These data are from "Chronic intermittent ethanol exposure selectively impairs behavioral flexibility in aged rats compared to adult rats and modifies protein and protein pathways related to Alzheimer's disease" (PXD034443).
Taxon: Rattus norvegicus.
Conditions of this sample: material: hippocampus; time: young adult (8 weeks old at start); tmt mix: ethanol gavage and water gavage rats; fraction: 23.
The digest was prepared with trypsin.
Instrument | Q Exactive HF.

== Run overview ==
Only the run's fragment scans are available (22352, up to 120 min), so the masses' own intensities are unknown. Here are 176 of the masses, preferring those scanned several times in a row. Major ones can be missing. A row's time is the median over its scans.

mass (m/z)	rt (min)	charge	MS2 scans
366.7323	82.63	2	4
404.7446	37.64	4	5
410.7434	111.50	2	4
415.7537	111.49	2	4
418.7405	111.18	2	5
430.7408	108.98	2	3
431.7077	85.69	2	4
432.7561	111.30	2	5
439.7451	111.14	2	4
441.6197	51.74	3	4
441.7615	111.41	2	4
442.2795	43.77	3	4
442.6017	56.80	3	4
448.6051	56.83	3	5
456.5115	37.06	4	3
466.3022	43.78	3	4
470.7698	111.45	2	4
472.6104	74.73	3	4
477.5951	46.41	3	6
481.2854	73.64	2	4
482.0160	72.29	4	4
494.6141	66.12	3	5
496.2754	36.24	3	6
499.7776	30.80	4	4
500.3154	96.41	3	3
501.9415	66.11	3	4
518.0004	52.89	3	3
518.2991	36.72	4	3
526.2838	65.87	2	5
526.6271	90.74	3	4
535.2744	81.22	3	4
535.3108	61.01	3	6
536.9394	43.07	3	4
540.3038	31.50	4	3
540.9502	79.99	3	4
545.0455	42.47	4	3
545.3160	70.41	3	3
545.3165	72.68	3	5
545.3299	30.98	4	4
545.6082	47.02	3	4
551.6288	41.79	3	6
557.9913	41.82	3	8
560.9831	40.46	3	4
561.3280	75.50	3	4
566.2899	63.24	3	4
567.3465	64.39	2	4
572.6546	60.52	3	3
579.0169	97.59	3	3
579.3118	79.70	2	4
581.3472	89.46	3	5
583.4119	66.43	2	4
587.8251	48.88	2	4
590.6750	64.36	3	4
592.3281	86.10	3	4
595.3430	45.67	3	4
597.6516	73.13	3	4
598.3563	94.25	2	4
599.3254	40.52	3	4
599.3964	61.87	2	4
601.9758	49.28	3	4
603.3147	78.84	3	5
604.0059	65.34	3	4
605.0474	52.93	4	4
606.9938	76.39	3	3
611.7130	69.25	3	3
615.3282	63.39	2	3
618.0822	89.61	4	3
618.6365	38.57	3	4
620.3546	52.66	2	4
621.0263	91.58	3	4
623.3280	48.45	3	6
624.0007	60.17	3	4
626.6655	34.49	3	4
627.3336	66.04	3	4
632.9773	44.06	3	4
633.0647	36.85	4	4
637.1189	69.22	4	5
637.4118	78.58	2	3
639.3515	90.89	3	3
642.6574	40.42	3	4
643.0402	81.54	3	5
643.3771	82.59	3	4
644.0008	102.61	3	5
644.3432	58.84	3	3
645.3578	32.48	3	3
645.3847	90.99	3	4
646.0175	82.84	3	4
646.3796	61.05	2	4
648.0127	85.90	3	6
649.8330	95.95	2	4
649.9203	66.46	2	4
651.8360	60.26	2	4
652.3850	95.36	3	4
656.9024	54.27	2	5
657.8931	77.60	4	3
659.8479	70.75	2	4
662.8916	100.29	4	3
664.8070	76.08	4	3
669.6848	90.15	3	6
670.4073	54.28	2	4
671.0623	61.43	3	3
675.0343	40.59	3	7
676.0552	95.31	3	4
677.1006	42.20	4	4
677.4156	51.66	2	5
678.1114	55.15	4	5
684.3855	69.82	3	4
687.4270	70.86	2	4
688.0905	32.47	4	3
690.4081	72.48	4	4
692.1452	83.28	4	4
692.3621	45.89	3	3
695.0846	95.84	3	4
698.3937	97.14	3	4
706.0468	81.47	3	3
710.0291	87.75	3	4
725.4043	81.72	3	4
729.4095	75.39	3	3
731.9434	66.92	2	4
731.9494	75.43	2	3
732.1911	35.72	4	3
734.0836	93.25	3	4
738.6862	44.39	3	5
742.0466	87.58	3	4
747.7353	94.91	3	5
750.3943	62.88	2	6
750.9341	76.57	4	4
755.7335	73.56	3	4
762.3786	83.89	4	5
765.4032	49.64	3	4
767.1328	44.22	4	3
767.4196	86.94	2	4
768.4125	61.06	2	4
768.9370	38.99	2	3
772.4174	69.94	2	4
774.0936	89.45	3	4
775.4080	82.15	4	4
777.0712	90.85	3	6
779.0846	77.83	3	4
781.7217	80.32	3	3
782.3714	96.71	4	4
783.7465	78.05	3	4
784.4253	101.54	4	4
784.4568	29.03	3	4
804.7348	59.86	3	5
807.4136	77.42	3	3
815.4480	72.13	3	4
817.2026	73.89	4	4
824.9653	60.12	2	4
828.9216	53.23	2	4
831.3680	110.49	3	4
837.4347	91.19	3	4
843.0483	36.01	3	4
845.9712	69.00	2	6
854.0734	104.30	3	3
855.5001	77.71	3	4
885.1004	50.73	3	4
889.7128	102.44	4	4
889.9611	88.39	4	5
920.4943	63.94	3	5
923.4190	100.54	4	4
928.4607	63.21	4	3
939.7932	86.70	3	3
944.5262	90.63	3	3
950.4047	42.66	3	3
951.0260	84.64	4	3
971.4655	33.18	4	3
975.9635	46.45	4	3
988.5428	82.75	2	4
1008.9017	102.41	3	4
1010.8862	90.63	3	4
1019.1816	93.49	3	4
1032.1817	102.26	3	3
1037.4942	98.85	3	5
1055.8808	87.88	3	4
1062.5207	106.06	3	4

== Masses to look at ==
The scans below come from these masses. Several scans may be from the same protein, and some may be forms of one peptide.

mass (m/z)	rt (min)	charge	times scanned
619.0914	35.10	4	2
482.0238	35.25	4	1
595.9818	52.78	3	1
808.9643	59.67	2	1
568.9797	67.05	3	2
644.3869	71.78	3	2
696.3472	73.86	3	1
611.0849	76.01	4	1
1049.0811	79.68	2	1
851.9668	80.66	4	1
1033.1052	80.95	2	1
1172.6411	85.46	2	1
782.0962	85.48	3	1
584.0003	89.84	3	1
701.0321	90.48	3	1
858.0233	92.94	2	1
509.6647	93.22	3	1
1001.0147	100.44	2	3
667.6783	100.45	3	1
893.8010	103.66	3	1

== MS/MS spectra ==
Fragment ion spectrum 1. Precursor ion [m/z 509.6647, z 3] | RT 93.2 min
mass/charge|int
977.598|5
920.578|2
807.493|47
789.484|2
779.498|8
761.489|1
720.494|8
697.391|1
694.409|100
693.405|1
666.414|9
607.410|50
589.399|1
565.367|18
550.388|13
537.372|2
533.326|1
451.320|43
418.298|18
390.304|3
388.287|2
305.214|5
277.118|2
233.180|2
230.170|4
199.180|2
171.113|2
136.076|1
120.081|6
Best candidate: (+304.21)-LFEIIGVK(+304.21) 0.99
From: Tumor necrosis factor receptor superfamily member 21 (Tnfrsf21, D3ZF92)
Fragment assignments: 120.08 is Imm-F, 171.11 is IG internal, 277.12 is FE internal, 305.21 is cleaved tag, 390.30 is a1, 418.30 is b1, 451.32 is y1, 537.37 is a2, 550.39 is y2, 565.37 is b2, 589.40 is y3-H2O, 607.41 is y3, 666.41 is a3, 694.41 is b3, 720.49 is y4, 779.50 is a4, 789.48 is b4-H2O, 807.49 is b4, 920.58 is b5, 977.60 is b6

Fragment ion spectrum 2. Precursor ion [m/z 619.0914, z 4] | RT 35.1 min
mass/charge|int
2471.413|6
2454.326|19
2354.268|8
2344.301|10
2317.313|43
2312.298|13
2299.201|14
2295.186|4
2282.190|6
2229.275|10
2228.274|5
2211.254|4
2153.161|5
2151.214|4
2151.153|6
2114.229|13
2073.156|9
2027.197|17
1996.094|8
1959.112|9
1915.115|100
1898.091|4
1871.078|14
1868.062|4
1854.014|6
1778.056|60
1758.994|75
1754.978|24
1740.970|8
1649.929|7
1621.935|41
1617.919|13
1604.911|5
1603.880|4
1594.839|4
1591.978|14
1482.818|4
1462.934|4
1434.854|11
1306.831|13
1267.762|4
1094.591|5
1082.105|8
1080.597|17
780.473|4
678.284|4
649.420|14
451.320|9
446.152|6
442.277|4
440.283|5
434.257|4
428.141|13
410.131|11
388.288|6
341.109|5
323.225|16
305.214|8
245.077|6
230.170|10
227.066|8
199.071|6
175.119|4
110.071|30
Best candidate: EDNSIHWERPQK(+304.21)PTK(+304.21) 0.99
From: Alpha-1-inhibitor 3 (A1i3, P14046) (or a close relative)
Fragment assignments: 110.07 is Imm-H, 227.07 is b2-H2O, 245.08 is b2, 305.21 is cleaved tag, 341.11 is b3-H2O, 428.14 is b4-H2O, 446.15 is b4, 451.32 is y1, 649.42 is y3, 678.28 is b6-H2O, 1306.83 is y6, 1462.93 is y7, 1591.98 is y8, 1778.06 is y9, 1898.09 is y10-NH3, 1915.12 is y10, 2211.25 is y13-H2O, 2229.28 is y13, 2344.30 is y14

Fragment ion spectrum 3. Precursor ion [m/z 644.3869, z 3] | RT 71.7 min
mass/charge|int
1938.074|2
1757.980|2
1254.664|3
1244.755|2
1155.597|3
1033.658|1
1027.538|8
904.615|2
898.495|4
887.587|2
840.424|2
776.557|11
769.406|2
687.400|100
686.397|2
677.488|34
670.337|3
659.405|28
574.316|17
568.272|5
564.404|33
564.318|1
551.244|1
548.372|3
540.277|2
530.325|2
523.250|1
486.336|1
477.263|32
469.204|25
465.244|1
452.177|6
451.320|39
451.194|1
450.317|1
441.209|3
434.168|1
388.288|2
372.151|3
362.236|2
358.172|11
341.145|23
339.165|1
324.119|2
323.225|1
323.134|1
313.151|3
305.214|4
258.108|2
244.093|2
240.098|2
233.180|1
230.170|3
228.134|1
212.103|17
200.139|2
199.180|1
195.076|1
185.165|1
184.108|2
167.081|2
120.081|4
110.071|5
Best candidate: (+304.21)-GDPIPNEQVLIK(+304.21) 0.99
From: Alpha-1-inhibitor 3 (A1i3, P14046)
Fragment assignments: 184.11 is PN-CO internal, 200.14 is QV-CO internal, 212.10 is PN internal, 228.13 is QV internal, 240.10 is EQ-H2O internal, 244.09 is NE internal, 258.11 is EQ internal, 305.21 is cleaved tag, 323.13 is PNE-H2O internal, 341.15 is PNE internal, 362.24 is b1, 372.15 is NEQ internal, 451.32 is y1, 469.20 is PNEQ internal, 477.26 is b2, 564.40 is y2, 568.27 is PNEQV internal, 574.32 is b3, 659.41 is a4, 677.49 is y3, 687.40 is b4, 776.56 is y4, 887.59 is y5-NH3, 898.50 is b6, 904.62 is y5, 1027.54 is b7, 1033.66 is y6, 1155.60 is b8, 1244.76 is y8, 1254.66 is b9

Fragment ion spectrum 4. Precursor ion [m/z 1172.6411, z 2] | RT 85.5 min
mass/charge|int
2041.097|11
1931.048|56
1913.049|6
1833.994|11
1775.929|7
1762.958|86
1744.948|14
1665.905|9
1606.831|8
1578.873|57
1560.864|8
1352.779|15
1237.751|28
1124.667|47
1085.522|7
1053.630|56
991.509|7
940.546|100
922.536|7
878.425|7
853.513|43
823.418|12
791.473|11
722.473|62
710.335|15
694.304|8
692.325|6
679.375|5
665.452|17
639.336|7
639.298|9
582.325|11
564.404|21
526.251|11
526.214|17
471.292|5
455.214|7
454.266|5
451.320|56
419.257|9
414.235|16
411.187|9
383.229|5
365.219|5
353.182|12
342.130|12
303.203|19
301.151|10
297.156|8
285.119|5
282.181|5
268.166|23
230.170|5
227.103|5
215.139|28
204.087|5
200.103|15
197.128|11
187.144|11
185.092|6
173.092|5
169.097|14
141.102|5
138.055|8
Best candidate: LTAQPAPSPEDLALSMGTIK(+304.21) 0.99
From: Alpha-1-inhibitor 3 (A1i3, P14046) (or a close relative)
Fragment assignments: 141.10 is PA-CO internal, 169.10 is PA internal, 173.09 is TA internal, 185.09 is PS internal, 187.14 is a2, 197.13 is b2-H2O, 200.10 is AQ internal, 215.14 is b2, 227.10 is PE internal, 268.17 is b3-H2O, 297.16 is AQP internal, 301.15 is TAQ internal, 342.13 is PED internal, 353.18 is PAPS internal, 411.19 is PSPE internal, 414.24 is b4, 451.32 is y1, 455.21 is PEDL internal, 526.21 is PSPED internal, 526.25 is PEDLA internal, 564.40 is y2, 582.33 is b6, 639.30 is PSPEDL internal, 639.34 is PEDLAL internal, 665.45 is y3, 679.38 is b7, 722.47 is y4, 853.51 is y5, 922.54 is y6-H2O, 940.55 is y6, 1053.63 is y7, 1124.67 is y8, 1237.75 is y9, 1352.78 is y10, 1560.86 is y12-H2O, 1578.87 is y12, 1665.91 is y13, 1744.95 is y14-H2O, 1762.96 is y14, 1833.99 is y15, 1913.05 is y16-H2O, 1931.05 is y16, 2041.10 is y17-H2O

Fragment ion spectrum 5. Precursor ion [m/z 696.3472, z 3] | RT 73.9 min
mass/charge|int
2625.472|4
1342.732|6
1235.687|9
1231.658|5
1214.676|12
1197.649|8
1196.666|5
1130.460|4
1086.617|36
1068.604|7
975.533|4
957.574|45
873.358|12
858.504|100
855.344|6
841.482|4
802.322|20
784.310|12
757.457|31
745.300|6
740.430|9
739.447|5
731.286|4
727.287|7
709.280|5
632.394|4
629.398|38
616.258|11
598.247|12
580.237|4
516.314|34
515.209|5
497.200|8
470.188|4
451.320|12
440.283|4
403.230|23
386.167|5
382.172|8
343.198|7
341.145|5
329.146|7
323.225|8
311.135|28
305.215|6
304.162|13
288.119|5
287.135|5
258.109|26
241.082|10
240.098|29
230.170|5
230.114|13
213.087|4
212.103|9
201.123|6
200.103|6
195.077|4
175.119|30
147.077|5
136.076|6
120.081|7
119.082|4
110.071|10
Best candidate: EQAADTEGAQEVTQLLVER 0.99
From: AP-3 complex subunit delta-1 (Ap3d1, F7F0K5)
Fragment assignments: 175.12 is y1, 200.10 is QA internal, 201.12 is VT internal, 230.11 is a2, 240.10 is b2-H2O, 241.08 is b2-NH3, 258.11 is b2, 287.14 is y2-NH3, 288.12 is ADT internal, 304.16 is y2, 311.14 is b3-H2O, 329.15 is b3, 343.20 is TQL internal, 382.17 is b4-H2O, 386.17 is QAAD internal, 403.23 is y3, 497.20 is b5-H2O, 515.21 is b5, 516.31 is y4, 598.25 is b6-H2O, 616.26 is b6, 629.40 is y5, 727.29 is b7-H2O, 739.45 is y6-H2O, 740.43 is y6-NH3, 745.30 is b7, 757.46 is y6, 784.31 is b8-H2O, 802.32 is b8, 841.48 is y7-NH3, 855.34 is b9-H2O, 858.50 is y7, 873.36 is b9, 957.57 is y8, 1068.60 is y9-H2O, 1086.62 is y9, 1130.46 is b11, 1196.67 is y10-H2O, 1197.65 is y10-NH3, 1214.68 is y10, 1342.73 is y12

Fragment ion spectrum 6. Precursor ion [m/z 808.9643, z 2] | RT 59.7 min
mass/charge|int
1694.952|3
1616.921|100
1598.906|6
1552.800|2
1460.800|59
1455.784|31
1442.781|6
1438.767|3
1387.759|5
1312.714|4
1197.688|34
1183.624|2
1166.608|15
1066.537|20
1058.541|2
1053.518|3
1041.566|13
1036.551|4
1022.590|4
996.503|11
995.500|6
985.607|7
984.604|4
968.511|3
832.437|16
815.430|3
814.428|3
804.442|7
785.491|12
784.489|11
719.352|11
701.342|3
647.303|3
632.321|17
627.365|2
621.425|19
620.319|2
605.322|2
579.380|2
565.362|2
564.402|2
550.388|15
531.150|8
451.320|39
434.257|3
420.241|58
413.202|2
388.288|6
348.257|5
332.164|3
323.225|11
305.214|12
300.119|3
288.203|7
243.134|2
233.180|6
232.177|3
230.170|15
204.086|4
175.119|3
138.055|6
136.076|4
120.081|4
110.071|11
Best candidate: (+304.21)-DPDSIYAVK(+304.21) via the M+1 peak 0.99
From: Inactive tyrosine-protein kinase PRAG1 (Prag1, D3ZMK9)
Fragment assignments: 136.08 is Imm-Y, 300.12 is PDS internal, 305.21 is cleaved tag, 413.20 is PDSI internal, 420.24 is b1, 451.32 is y1, 550.39 is y2, 621.43 is y3, 632.32 is b3, 647.30 is PDSIYA internal, 701.34 is b4-H2O, 719.35 is b4, 784.49 is y4, 785.49 is y4+i, 804.44 is a5, 814.43 is b5-H2O, 815.43 is b5-H2O+i, 832.44 is b5, 984.60 is y6, 985.61 is y6+i, 995.50 is b6, 996.50 is b6+i, 1066.54 is b7

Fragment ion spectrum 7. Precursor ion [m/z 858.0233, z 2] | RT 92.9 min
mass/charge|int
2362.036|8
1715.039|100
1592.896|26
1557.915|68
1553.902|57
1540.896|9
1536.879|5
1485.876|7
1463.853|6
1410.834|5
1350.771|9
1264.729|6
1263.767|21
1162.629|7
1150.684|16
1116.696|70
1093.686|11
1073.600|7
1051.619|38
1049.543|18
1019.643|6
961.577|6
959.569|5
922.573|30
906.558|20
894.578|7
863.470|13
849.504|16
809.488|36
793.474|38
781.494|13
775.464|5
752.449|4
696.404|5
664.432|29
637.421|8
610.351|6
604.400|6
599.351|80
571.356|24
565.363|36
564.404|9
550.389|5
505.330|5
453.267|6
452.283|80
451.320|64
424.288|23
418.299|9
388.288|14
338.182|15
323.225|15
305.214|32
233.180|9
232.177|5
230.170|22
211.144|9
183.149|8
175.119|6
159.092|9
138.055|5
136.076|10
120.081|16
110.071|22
Best candidate: (+304.21)-FFPLIEVNK(+304.21) 0.99
From: Replication protein A subunit (Rpa1, Q7TP21)
Fragment assignments: 120.08 is Imm-F, 183.15 is PL-CO internal, 211.14 is PL internal, 305.21 is cleaved tag, 424.29 is a1, 451.32 is y1, 452.28 is b1, 565.36 is y2, 571.36 is a2, 599.35 is b2, 664.43 is y3, 696.40 is b3, 775.46 is y4-H2O, 781.49 is a4, 793.47 is y4, 809.49 is b4, 849.50 is precursor-NH3²⁺, 894.58 is a5, 906.56 is y5, 922.57 is b5, 1019.64 is y6, 1051.62 is b6, 1116.70 is y7, 1150.68 is b7, 1263.77 is y8, 1264.73 is b8, 1715.04 is precursor

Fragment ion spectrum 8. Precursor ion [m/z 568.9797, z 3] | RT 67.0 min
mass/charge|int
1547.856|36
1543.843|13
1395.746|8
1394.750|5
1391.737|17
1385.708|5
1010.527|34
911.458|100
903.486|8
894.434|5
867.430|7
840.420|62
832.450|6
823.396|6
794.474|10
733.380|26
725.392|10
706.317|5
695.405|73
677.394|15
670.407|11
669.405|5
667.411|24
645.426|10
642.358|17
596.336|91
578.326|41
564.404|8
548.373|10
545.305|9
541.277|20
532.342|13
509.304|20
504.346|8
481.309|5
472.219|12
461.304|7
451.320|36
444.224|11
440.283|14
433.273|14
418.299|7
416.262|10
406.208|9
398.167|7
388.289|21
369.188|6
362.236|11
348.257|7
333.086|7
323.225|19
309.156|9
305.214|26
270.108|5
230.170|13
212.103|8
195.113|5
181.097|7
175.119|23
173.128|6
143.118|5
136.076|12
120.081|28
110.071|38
Best candidate: (+304.21)-GFSVVADT(-18.01)PELQR 0.80; alternatively (+304.21)-GFSVVAD(-18.01)TPELQR 0.10
From: LIM and SH3 domain protein 1 (Lasp1, Q99MZ8)
Fragment assignments (top candidate): 120.08 is Imm-F, 175.12 is y1, 181.10 is T(-18.01)P internal, 270.11 is ADT(-18.01) internal, 305.21 is cleaved tag, 362.24 is b1, 416.26 is y3, 481.31 is a2, 509.30 is b2, 545.31 is y4, 578.33 is b3-H2O, 596.34 is b3, 642.36 is y5, 667.41 is a4, 677.39 is b4-H2O, 695.41 is b4, 725.39 is y6, 794.47 is b5, 823.40 is y7-NH3, 840.42 is y7, 894.43 is y8-NH3, 911.46 is y8, 1010.53 is y9

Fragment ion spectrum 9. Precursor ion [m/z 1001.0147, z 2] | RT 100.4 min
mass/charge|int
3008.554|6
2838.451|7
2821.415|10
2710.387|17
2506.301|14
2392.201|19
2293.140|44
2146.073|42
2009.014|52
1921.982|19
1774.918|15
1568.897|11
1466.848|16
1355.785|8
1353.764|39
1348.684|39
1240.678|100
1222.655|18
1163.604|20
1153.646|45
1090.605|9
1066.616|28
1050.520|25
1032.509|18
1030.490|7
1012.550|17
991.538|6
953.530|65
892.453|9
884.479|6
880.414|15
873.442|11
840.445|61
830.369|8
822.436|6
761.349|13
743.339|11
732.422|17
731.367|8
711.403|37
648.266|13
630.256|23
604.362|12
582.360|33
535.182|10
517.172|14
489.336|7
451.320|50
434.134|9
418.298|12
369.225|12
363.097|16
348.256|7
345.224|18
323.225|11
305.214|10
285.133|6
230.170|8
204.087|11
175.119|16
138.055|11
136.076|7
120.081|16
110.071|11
Best candidate: C(+57.02)SDATLLSSLLEEMK(+304.21) 0.99
From: AP-3 complex subunit delta-1 (Ap3d1, F7F0K5)
Fragment assignments: 305.21 is cleaved tag, 363.10 is b3, 434.13 is b4, 451.32 is y1, 517.17 is b5-H2O, 535.18 is b5, 582.36 is y2, 630.26 is b6-H2O, 648.27 is b6, 711.40 is y3, 743.34 is b7-H2O, 761.35 is b7, 822.44 is y4-H2O, 830.37 is b8-H2O, 840.45 is y4, 953.53 is y5, 1030.49 is b10-H2O, 1066.62 is y6, 1153.65 is y7, 1240.68 is y8, 1353.76 is y9, 1466.85 is y10

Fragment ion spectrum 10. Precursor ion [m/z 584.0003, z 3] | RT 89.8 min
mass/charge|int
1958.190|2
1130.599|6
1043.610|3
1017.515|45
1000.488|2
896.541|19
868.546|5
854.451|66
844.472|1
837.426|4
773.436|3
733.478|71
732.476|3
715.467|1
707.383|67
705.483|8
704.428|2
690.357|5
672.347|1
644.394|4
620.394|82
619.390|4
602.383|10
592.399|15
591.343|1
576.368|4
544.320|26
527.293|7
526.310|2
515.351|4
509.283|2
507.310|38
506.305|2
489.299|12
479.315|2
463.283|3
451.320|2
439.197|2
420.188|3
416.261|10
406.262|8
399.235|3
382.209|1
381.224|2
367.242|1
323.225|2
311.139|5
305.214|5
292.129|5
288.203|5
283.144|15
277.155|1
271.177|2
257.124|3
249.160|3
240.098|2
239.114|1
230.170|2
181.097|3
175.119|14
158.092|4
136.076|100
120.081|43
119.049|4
Best candidate: (+304.21)-TTLLYFYQQLR 0.99
From: Protein-tyrosine kinase 2-beta (Ptk2b, P70600)
Fragment assignments: 120.08 is Imm-F, 136.08 is Imm-Y, 158.09 is y1-NH3, 175.12 is y1, 249.16 is LY-CO internal, 257.12 is QQ internal, 271.18 is y2-NH3, 277.16 is LY internal, 283.14 is YF-CO internal, 288.20 is y2, 292.13 is YQ internal, 305.21 is cleaved tag, 311.14 is YF internal, 399.24 is y3-NH3, 406.26 is b1, 416.26 is y3, 420.19 is YQQ internal, 439.20 is FYQ internal, 479.32 is a2, 489.30 is b2-H2O, 507.31 is b2, 526.31 is y4-H2O, 527.29 is y4-NH3, 544.32 is y4, 592.40 is a3, 602.38 is b3-H2O, 620.39 is b3, 690.36 is y5-NH3, 705.48 is a4, 707.38 is y5, 715.47 is b4-H2O, 733.48 is b4, 837.43 is y6-NH3, 854.45 is y6, 868.55 is a5, 896.54 is b5, 1000.49 is y7-NH3, 1017.52 is y7, 1043.61 is b6, 1130.60 is y8

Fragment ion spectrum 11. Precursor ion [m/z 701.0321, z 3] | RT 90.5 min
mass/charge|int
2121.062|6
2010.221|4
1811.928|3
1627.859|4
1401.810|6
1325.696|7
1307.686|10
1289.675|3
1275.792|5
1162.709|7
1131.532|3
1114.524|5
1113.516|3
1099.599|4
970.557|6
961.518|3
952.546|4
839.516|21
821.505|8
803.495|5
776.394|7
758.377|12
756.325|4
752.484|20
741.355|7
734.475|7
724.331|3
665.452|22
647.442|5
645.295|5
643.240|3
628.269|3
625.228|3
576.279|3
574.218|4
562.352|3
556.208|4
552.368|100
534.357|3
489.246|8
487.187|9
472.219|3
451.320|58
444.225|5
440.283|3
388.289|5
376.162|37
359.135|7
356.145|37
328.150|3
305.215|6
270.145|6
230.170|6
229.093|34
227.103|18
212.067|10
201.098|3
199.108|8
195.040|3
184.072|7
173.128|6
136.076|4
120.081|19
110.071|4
Best candidate: NNFLSSLPEEMSSLTK(+304.21) 0.99
From: Leucine rich repeat containing 40 (Lrrc40, A0A8I6GL58)
Fragment assignments: 120.08 is Imm-F, 199.11 is PE-CO internal, 201.10 is a2, 212.07 is b2-NH3, 227.10 is PE internal, 229.09 is b2, 305.22 is cleaved tag, 356.15 is PEE internal, 359.14 is b3-NH3, 376.16 is b3, 451.32 is y1, 472.22 is b4-NH3, 487.19 is PEEM internal, 489.25 is b4, 534.36 is y2-H2O, 552.37 is y2, 574.22 is PEEMS internal, 576.28 is b5, 645.30 is b6-H2O, 647.44 is y3-H2O, 665.45 is y3, 734.48 is y4-H2O, 752.48 is y4, 758.38 is b7-H2O, 776.39 is b7, 821.51 is y5-H2O, 839.52 is y5, 952.55 is y6-H2O, 970.56 is y6, 1099.60 is y7, 1113.52 is b10-H2O, 1131.53 is b10, 1307.69 is y9-H2O, 1325.70 is y9

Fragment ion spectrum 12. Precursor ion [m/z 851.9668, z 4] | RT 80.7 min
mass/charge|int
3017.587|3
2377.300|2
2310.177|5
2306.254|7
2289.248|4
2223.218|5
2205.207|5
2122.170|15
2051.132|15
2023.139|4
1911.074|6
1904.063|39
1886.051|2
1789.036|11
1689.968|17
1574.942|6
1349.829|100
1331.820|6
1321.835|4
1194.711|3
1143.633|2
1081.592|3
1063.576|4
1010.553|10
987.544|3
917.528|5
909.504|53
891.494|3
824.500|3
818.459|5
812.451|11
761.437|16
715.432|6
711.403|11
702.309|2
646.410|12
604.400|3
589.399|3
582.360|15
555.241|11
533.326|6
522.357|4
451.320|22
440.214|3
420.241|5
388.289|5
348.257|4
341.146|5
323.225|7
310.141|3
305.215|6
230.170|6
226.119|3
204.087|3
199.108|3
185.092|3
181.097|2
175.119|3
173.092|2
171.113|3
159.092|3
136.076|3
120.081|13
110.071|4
Best candidate: (+304.21)-DLLN(+0.98)GVK(+304.21)PQDVDFATTATPTEMK(+304.21) 0.99
From: CCA tRNA nucleotidyltransferase 1, mitochondrial (Trnt1, Q4VBH2)
Fragment assignments: 120.08 is Imm-F, 171.11 is TP-CO internal, 173.09 is AT internal, 181.10 is TP-H2O internal, 199.11 is TP internal, 226.12 is PQ internal, 305.22 is cleaved tag, 341.15 is PQD internal, 420.24 is b1, 440.21 is PQDV internal, 451.32 is y1, 533.33 is b2, 555.24 is PQDVD internal, 582.36 is y2, 589.40 is GVK(+304.21) internal, 646.41 is b3, 702.31 is PQDVDF internal, 711.40 is y3, 715.43 is b8-NH3²⁺, 761.44 is b4, 812.45 is y4, 818.46 is b5, 891.49 is y5-H2O, 909.50 is y5, 917.53 is b6, 1010.55 is y6, 1063.58 is y7-H2O, 1081.59 is y7, 1321.84 is a7, 1331.82 is b7-H2O, 1349.83 is b7, 1574.94 is b9, 1689.97 is b10, 1789.04 is b11, 1886.05 is b12-H2O, 1904.06 is b12, 2023.14 is a13, 2051.13 is b13, 2122.17 is b14, 2205.21 is b15-H2O, 2223.22 is b15, 2306.25 is b16-H2O, 2377.30 is b17-H2O

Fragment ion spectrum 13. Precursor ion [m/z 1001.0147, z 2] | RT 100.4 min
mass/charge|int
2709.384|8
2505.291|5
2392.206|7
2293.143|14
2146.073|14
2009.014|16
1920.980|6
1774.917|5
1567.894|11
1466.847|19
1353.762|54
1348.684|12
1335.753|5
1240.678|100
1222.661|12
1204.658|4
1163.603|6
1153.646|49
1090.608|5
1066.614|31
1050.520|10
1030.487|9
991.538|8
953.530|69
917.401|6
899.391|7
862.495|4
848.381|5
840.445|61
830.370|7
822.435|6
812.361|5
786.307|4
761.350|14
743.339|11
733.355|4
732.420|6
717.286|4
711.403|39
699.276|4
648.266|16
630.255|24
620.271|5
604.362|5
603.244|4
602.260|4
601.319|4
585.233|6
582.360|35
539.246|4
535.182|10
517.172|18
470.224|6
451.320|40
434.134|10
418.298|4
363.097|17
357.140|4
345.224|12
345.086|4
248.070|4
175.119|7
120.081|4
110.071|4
Same precursor as scan 9 and at about the same time. Recurring here: that scan's y3, y4, y5, y6, y7, y8, y9 and y10.
Best candidate: C(+57.02)SDATLLSSLLEEMK(+304.21) 0.99
From: AP-3 complex subunit delta-1 (Ap3d1, F7F0K5)
Fragment assignments: 248.07 is b2, 345.09 is b3-H2O, 363.10 is b3, 434.13 is b4, 451.32 is y1, 517.17 is b5-H2O, 535.18 is b5, 582.36 is y2, 620.27 is a6, 630.26 is b6-H2O, 648.27 is b6, 711.40 is y3, 733.36 is a7, 743.34 is b7-H2O, 761.35 is b7, 822.44 is y4-H2O, 830.37 is b8-H2O, 840.45 is y4, 848.38 is b8, 917.40 is b9-H2O, 953.53 is y5, 1030.49 is b10-H2O, 1066.61 is y6, 1153.65 is y7, 1222.66 is y8-H2O, 1240.68 is y8, 1335.75 is y9-H2O, 1353.76 is y9, 1466.85 is y10, 1567.89 is y11

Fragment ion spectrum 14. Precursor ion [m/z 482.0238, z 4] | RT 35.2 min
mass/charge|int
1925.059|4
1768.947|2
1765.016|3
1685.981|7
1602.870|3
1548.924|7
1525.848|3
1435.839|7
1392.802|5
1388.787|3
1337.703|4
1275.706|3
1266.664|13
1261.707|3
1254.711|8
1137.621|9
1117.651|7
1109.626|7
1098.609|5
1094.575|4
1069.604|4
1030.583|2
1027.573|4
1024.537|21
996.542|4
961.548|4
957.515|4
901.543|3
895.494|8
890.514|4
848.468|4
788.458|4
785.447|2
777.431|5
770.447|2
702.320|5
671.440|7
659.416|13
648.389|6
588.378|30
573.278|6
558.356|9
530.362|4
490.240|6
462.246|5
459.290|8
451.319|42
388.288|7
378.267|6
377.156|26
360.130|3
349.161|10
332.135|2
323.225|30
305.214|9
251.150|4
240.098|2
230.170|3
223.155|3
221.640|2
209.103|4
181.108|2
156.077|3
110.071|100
Best candidate: (+304.21)-Q(-17.03)QHLTELEAHK(+304.21) 0.35; alternatively (+304.21)-QQ(-17.03)HLTELEAHK(+304.21) 0.35; alternatively another sequence or form 0.30
From: Coronin-7 (Coro7, O35828), if the peptide is right
Fragment assignments (top candidate): 110.07 is Imm-H, 181.11 is AH-CO internal, 209.10 is AH internal, 223.16 is HL-CO internal, 251.15 is HL internal, 305.21 is cleaved tag, 451.32 is y1, 588.38 is y2, 659.42 is y3, 770.45 is y4-H2O, 788.46 is y4, 895.49 is b5, 901.54 is y5, 996.54 is a6, 1024.54 is b6, 1030.58 is y6, 1109.63 is a7, 1137.62 is b7, 1266.66 is b8, 1337.70 is b9

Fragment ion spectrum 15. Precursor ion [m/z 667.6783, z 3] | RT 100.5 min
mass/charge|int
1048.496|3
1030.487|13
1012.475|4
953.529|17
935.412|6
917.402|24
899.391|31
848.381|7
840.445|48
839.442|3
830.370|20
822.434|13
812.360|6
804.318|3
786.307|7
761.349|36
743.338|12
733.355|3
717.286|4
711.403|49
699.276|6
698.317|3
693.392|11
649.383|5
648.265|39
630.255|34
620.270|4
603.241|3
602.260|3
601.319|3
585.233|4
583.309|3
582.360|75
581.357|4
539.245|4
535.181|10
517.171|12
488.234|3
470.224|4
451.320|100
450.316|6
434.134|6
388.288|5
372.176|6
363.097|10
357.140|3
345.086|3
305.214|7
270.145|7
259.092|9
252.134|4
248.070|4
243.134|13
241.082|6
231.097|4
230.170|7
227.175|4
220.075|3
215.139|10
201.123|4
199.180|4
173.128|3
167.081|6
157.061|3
Same neutral mass as scan 9, at another charge and at about the same time. Shared peaks include scan 9's b5, b6, b7, y1, y2, y3, y4 and y5.
Best candidate: C(+57.02)SDATLLSSLLEEMK(+304.21) 0.99
From: AP-3 complex subunit delta-1 (Ap3d1, F7F0K5)
Fragment assignments: 173.13 is LS-CO internal, 199.18 is LL-CO internal, 201.12 is LS internal, 215.14 is TL internal, 220.08 is a2, 227.18 is LL internal, 231.10 is EE-CO internal, 241.08 is EE-H2O internal, 243.13 is LE internal, 248.07 is b2, 259.09 is EE internal, 305.21 is cleaved tag, 345.09 is b3-H2O, 363.10 is b3, 372.18 is LEE internal, 434.13 is b4, 451.32 is y1, 517.17 is b5-H2O, 535.18 is b5, 582.36 is y2, 620.27 is a6, 630.26 is b6-H2O, 648.27 is b6, 693.39 is y3-H2O, 711.40 is y3, 733.36 is a7, 743.34 is b7-H2O, 761.35 is b7, 822.43 is y4-H2O, 830.37 is b8-H2O, 840.45 is y4, 848.38 is b8, 917.40 is b9-H2O, 935.41 is b9, 953.53 is y5, 1030.49 is b10-H2O, 1048.50 is b10

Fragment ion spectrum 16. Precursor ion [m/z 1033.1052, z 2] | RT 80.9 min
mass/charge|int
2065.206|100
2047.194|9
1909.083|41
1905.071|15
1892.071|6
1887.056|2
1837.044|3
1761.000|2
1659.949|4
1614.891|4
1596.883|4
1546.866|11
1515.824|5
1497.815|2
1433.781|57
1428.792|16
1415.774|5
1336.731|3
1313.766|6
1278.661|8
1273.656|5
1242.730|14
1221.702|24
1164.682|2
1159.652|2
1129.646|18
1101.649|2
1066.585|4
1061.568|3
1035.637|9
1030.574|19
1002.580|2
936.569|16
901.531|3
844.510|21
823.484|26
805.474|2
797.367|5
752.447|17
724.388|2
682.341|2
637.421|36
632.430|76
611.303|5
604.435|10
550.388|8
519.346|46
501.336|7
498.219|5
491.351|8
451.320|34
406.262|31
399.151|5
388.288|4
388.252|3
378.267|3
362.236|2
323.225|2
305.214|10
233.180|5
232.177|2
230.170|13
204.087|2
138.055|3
Best candidate: (+304.21)-TILPDGEVIADSVK(+304.21) 0.99
From: Alpha-1-inhibitor 3 (A1i3, P14046) (or a close relative)
Fragment assignments: 305.21 is cleaved tag, 378.27 is a1, 399.15 is PDGE internal, 406.26 is b1, 451.32 is y1, 491.35 is a2, 498.22 is PDGEV internal, 501.34 is b2-H2O, 519.35 is b2, 550.39 is y2, 604.44 is a3, 611.30 is PDGEVI internal, 632.43 is b3, 637.42 is y3, 752.45 is y4, 805.47 is y5-H2O, 823.48 is y5, 844.51 is b5, 901.53 is b6, 936.57 is y6, 1002.58 is a7, 1030.57 is b7, 1035.64 is y7, 1101.65 is a8, 1129.65 is b8, 1164.68 is y8, 1221.70 is y9, 1242.73 is b9, 1313.77 is b10, 1336.73 is y10, 1415.77 is y11-H2O, 1428.79 is b11, 1433.78 is y11, 1497.82 is b12-H2O, 1515.82 is b12, 1546.87 is y12, 1596.88 is b13-H2O, 1614.89 is b13, 1659.95 is y13, 2065.21 is precursor

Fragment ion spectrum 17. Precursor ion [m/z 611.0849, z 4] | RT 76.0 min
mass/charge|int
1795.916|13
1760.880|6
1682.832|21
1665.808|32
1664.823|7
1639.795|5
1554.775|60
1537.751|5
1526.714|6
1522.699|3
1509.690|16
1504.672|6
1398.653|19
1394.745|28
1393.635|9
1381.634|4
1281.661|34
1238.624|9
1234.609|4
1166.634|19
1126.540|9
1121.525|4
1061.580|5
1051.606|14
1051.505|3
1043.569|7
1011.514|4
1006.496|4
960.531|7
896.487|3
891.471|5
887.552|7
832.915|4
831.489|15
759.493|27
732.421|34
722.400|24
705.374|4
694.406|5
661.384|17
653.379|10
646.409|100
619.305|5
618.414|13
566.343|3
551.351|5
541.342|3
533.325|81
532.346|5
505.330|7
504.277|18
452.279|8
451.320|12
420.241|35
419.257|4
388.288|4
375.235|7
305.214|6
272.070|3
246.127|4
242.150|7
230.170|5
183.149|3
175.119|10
Best candidate: (+304.21)-DLILQC(+57.02)LDDK(+304.21)DESIR 0.99
From: AP-3 complex subunit delta-1 (Ap3d1, F7F0K5)
Fragment assignments: 175.12 is y1, 242.15 is LQ internal, 305.21 is cleaved tag, 375.24 is y3, 420.24 is b1, 504.28 is y4, 505.33 is a2, 533.33 is b2, 618.41 is a3, 619.31 is y5, 646.41 is b3, 759.49 is b4, 832.92 is y11-H2O²⁺, 887.55 is b5, 960.53 is b11-H2O²⁺, 1051.61 is y6, 1166.63 is y7, 1281.66 is y8, 1394.75 is y9, 1537.75 is y10-NH3, 1554.78 is y10, 1664.82 is y11-H2O, 1665.81 is y11-NH3, 1682.83 is y11, 1795.92 is y12

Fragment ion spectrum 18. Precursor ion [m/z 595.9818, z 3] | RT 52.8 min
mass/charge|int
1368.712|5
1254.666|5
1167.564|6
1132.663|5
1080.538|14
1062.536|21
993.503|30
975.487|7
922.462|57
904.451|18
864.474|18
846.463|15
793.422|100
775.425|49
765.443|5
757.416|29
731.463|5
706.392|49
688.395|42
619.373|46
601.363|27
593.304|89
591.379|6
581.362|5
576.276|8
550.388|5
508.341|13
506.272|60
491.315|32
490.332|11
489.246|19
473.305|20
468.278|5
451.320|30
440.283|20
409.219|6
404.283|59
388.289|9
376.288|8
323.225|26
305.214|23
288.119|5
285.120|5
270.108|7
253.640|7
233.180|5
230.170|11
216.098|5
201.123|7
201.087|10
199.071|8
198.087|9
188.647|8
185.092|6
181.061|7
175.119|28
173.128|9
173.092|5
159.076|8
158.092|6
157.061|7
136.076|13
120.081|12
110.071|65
Best candidate: (+304.21)-VSQSSAESLSPSFR 0.99
From: Inactive tyrosine-protein kinase PRAG1 (Prag1, D3ZMK9)
Fragment assignments: 120.08 is Imm-F, 158.09 is y1-NH3, 159.08 is SA internal, 173.09 is AE-CO internal, 173.13 is SL-CO internal, 175.12 is y1, 185.09 is SP internal, 198.09 is SQ-H2O internal, 201.09 is AE internal, 201.12 is SL internal, 216.10 is SQ internal, 253.64 is y4²⁺, 270.11 is SAE-H2O internal, 288.12 is SAE internal, 305.21 is cleaved tag, 376.29 is a1, 404.28 is b1, 409.22 is y3, 473.31 is b2-H2O, 489.25 is y4-NH3, 491.32 is b2, 506.27 is y4, 576.28 is y5-NH3, 591.38 is a3, 593.30 is y5, 601.36 is b3-H2O, 619.37 is b3, 688.40 is b4-H2O, 775.43 is b5-H2O, 846.46 is b6-H2O, 864.47 is b6, 904.45 is y8-H2O, 922.46 is y8, 1062.54 is b8-H2O, 1167.56 is y11

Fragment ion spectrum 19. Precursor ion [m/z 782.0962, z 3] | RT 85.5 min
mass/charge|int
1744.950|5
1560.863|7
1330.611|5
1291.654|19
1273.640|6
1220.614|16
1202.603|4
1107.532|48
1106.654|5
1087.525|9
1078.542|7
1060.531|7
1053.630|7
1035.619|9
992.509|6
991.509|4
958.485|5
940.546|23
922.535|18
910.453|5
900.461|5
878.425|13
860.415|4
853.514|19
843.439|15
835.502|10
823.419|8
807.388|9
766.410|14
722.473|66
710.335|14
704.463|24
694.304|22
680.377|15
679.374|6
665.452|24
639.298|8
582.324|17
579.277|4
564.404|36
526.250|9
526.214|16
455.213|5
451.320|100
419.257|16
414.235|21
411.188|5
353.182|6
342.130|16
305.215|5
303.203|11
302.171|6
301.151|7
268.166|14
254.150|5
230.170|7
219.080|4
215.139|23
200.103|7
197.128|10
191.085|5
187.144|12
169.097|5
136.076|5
Same neutral mass as scan 4, at another charge and at about the same time. Shared peaks include scan 4's b7, y1, y2, y3, y4, y5, y6 and y7.
Best candidate: LTAQPAPSPEDLALSMGTIK(+304.21) 0.99
From: Alpha-1-inhibitor 3 (A1i3, P14046) (or a close relative)
Fragment assignments: 169.10 is PA internal, 187.14 is a2, 191.09 is SM-CO internal, 197.13 is b2-H2O, 200.10 is AQ internal, 215.14 is b2, 219.08 is SM internal, 268.17 is b3-H2O, 301.15 is TAQ internal, 305.22 is cleaved tag, 342.13 is PED internal, 353.18 is PAPS internal, 411.19 is PSPE internal, 414.24 is b4, 451.32 is y1, 455.21 is PEDL internal, 526.21 is PSPED internal, 526.25 is PEDLA internal, 564.40 is y2, 579.28 is PAPSPE internal, 582.32 is b6, 639.30 is PSPEDL internal, 665.45 is y3, 679.37 is b7, 704.46 is y4-H2O, 722.47 is y4, 766.41 is b8, 835.50 is y5-H2O, 853.51 is y5, 922.54 is y6-H2O, 940.55 is y6, 992.51 is b10, 1035.62 is y7-H2O, 1053.63 is y7, 1106.65 is y8-H2O, 1107.53 is b11, 1202.60 is b12-H2O, 1220.61 is b12, 1273.64 is b13-H2O, 1291.65 is b13, 1560.86 is y12-H2O, 1744.95 is y14-H2O

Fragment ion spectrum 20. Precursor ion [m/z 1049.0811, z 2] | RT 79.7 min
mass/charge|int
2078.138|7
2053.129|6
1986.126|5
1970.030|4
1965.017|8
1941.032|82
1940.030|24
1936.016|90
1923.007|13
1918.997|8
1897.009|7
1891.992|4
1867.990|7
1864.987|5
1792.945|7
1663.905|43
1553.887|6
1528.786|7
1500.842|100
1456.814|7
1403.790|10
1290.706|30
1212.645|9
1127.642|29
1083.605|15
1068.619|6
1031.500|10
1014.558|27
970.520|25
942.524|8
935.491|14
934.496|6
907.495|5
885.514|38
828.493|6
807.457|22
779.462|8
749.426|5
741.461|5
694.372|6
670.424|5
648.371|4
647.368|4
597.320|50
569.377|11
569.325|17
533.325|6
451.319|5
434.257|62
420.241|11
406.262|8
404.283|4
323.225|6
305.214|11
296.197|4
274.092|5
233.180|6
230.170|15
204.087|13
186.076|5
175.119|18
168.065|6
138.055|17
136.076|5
Best candidate: (+304.21)-EYPLYIEGSATPVVVR 0.99
From: FERM domain containing 4A (Frmd4a, A0A8I6AR03)
Fragment assignments: 136.08 is Imm-Y, 175.12 is y1, 296.20 is PVV internal, 305.21 is cleaved tag, 406.26 is a1, 434.26 is b1, 569.33 is a2, 569.38 is y5, 597.32 is b2, 670.42 is y6, 694.37 is b3, 741.46 is y7, 779.46 is a4, 807.46 is b4, 828.49 is y8, 885.51 is y9, 942.52 is a5, 970.52 is b5, 1014.56 is y10, 1083.61 is b6, 1127.64 is y11, 1212.65 is b7, 1290.71 is y12, 1403.79 is y13, 1500.84 is y14, 1528.79 is b11, 1663.91 is y15

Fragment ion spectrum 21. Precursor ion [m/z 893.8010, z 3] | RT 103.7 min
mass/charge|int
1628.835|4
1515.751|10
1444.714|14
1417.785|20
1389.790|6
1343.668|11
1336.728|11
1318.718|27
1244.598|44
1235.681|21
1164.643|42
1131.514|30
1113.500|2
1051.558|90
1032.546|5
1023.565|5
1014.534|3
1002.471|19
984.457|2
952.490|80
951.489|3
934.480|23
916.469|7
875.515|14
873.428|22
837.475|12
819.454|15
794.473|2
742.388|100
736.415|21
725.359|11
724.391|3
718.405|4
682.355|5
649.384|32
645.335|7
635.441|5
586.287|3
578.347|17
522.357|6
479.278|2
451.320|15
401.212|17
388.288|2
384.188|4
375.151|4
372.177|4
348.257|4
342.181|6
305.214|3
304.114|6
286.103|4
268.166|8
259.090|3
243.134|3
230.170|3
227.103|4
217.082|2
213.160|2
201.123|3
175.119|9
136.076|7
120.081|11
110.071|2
Best candidate: (+304.21)-SSVASTDVLATVLEEMPPFPER 0.99
From: AP-2 complex subunit alpha (Ap2a1, A0A8I6A4J2)
Fragment assignments: 120.08 is Imm-F, 175.12 is y1, 201.12 is TV internal, 213.16 is VL internal, 217.08 is TD internal, 227.10 is PE internal, 243.13 is LE internal, 259.09 is EE internal, 286.10 is STD-H2O internal, 304.11 is STD internal, 305.21 is cleaved tag, 342.18 is PPF internal, 372.18 is LEE internal, 375.15 is ASTD internal, 384.19 is y3-NH3, 401.21 is y3, 479.28 is b2, 578.35 is b3, 645.34 is y5, 649.38 is b4, 718.41 is b5-H2O, 725.36 is y6-NH3, 736.42 is b5, 742.39 is y6, 819.45 is b6-H2O, 873.43 is y7, 934.48 is b7-H2O, 952.49 is b7, 984.46 is y8-H2O, 1002.47 is y8, 1023.57 is a8, 1051.56 is b8, 1113.50 is y9-H2O, 1131.51 is y9, 1164.64 is b9, 1235.68 is b10, 1244.60 is y10, 1318.72 is b11-H2O, 1336.73 is b11, 1343.67 is y11, 1417.79 is b12-H2O, 1444.71 is y12, 1515.75 is y13, 1628.84 is y14

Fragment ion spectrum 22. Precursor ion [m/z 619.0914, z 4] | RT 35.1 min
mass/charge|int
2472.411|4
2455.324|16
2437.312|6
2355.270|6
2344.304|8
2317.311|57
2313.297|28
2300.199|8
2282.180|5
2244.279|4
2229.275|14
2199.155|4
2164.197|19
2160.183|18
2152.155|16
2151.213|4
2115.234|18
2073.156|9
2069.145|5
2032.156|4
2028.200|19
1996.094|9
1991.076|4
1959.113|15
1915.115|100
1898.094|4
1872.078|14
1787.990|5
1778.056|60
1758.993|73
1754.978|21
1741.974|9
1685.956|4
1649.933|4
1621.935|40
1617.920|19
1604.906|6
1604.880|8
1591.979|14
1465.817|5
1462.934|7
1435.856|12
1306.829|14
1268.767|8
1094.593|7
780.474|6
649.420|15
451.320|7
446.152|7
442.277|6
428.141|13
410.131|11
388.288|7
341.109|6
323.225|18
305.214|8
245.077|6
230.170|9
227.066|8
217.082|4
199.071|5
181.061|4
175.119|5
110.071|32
The same precursor as scan 2 and at about the same time. The peaks in common include scan 2's y3, y6, y7, y8, y9, y10, y13 and y14.
Best candidate: EDNSIHWERPQK(+304.21)PTK(+304.21) 0.99
From: Alpha-1-inhibitor 3 (A1i3, P14046) (or a close relative)
Fragment assignments: 110.07 is Imm-H, 217.08 is a2, 227.07 is b2-H2O, 245.08 is b2, 305.21 is cleaved tag, 341.11 is b3-H2O, 428.14 is b4-H2O, 446.15 is b4, 451.32 is y1, 649.42 is y3, 1306.83 is y6, 1462.93 is y7, 1591.98 is y8, 1778.06 is y9, 1898.09 is y10-NH3, 1915.12 is y10, 2028.20 is y11, 2115.23 is y12, 2229.28 is y13, 2344.30 is y14

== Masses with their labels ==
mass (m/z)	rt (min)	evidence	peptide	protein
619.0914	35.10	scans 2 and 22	EDNSIHWERPQK(+304.21)PTK(+304.21)	A1i3 (or a close relative)
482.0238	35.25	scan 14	(+304.21)-Q(-17.03)QHLTELEAHK(+304.21) (only a guess)	Coro7, if the peptide is right
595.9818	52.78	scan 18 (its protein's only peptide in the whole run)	(+304.21)-VSQSSAESLSPSFR	Prag1 (rests on one peptide)
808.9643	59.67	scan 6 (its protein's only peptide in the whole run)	(+304.21)-DPDSIYAVK(+304.21) via the M+1 peak	Prag1 (rests on one peptide)
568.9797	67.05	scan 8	(+304.21)-GFSVVADT(-18.01)PELQR (site uncertain)	Lasp1
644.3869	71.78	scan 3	(+304.21)-GDPIPNEQVLIK(+304.21)	A1i3
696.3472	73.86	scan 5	EQAADTEGAQEVTQLLVER	Ap3d1
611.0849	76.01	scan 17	(+304.21)-DLILQC(+57.02)LDDK(+304.21)DESIR	Ap3d1
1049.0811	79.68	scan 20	(+304.21)-EYPLYIEGSATPVVVR	Frmd4a
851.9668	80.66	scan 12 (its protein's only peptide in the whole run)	(+304.21)-DLLN(+0.98)GVK(+304.21)PQDVDFATTATPTEMK(+304.21)	Trnt1 (rests on one peptide)
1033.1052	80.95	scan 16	(+304.21)-TILPDGEVIADSVK(+304.21)	A1i3 (or a close relative)
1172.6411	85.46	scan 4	LTAQPAPSPEDLALSMGTIK(+304.21)	A1i3 (or a close relative)
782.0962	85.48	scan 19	LTAQPAPSPEDLALSMGTIK(+304.21)	A1i3 (or a close relative)
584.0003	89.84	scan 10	(+304.21)-TTLLYFYQQLR	Ptk2b
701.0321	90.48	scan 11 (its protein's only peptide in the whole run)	NNFLSSLPEEMSSLTK(+304.21)	Lrrc40 (rests on one peptide)
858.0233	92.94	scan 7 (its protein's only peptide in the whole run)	(+304.21)-FFPLIEVNK(+304.21)	Rpa1 (rests on one peptide)
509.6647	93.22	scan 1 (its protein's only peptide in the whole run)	(+304.21)-LFEIIGVK(+304.21)	Tnfrsf21 (rests on one peptide)
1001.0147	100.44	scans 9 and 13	C(+57.02)SDATLLSSLLEEMK(+304.21)	Ap3d1
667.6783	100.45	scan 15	C(+57.02)SDATLLSSLLEEMK(+304.21)	Ap3d1
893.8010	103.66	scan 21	(+304.21)-SSVASTDVLATVLEEMPPFPER	Ap2a1

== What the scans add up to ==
- Scans 2, 3, 4, 16, 19 and 22: 4 peptides of Alpha-1-inhibitor 3 (A1i3, P14046). These scans cover residues 374-385, 544-557, 1180-1194 and 1220-1239 of its 1477 residues. 3 of the peptides could also come from a close relative.
- Scans 5, 9, 13, 15 and 17: 3 peptides of AP-3 complex subunit delta-1 (Ap3d1, F7F0K5). These scans cover residues 343-357, 538-556 and 1184-1198 of its 1204 residues.
- Scans 6 and 18: 2 peptides of Inactive tyrosine-protein kinase PRAG1 (Prag1, D3ZMK9). These scans cover residues 707-720 and 989-997 of its 1368 residues.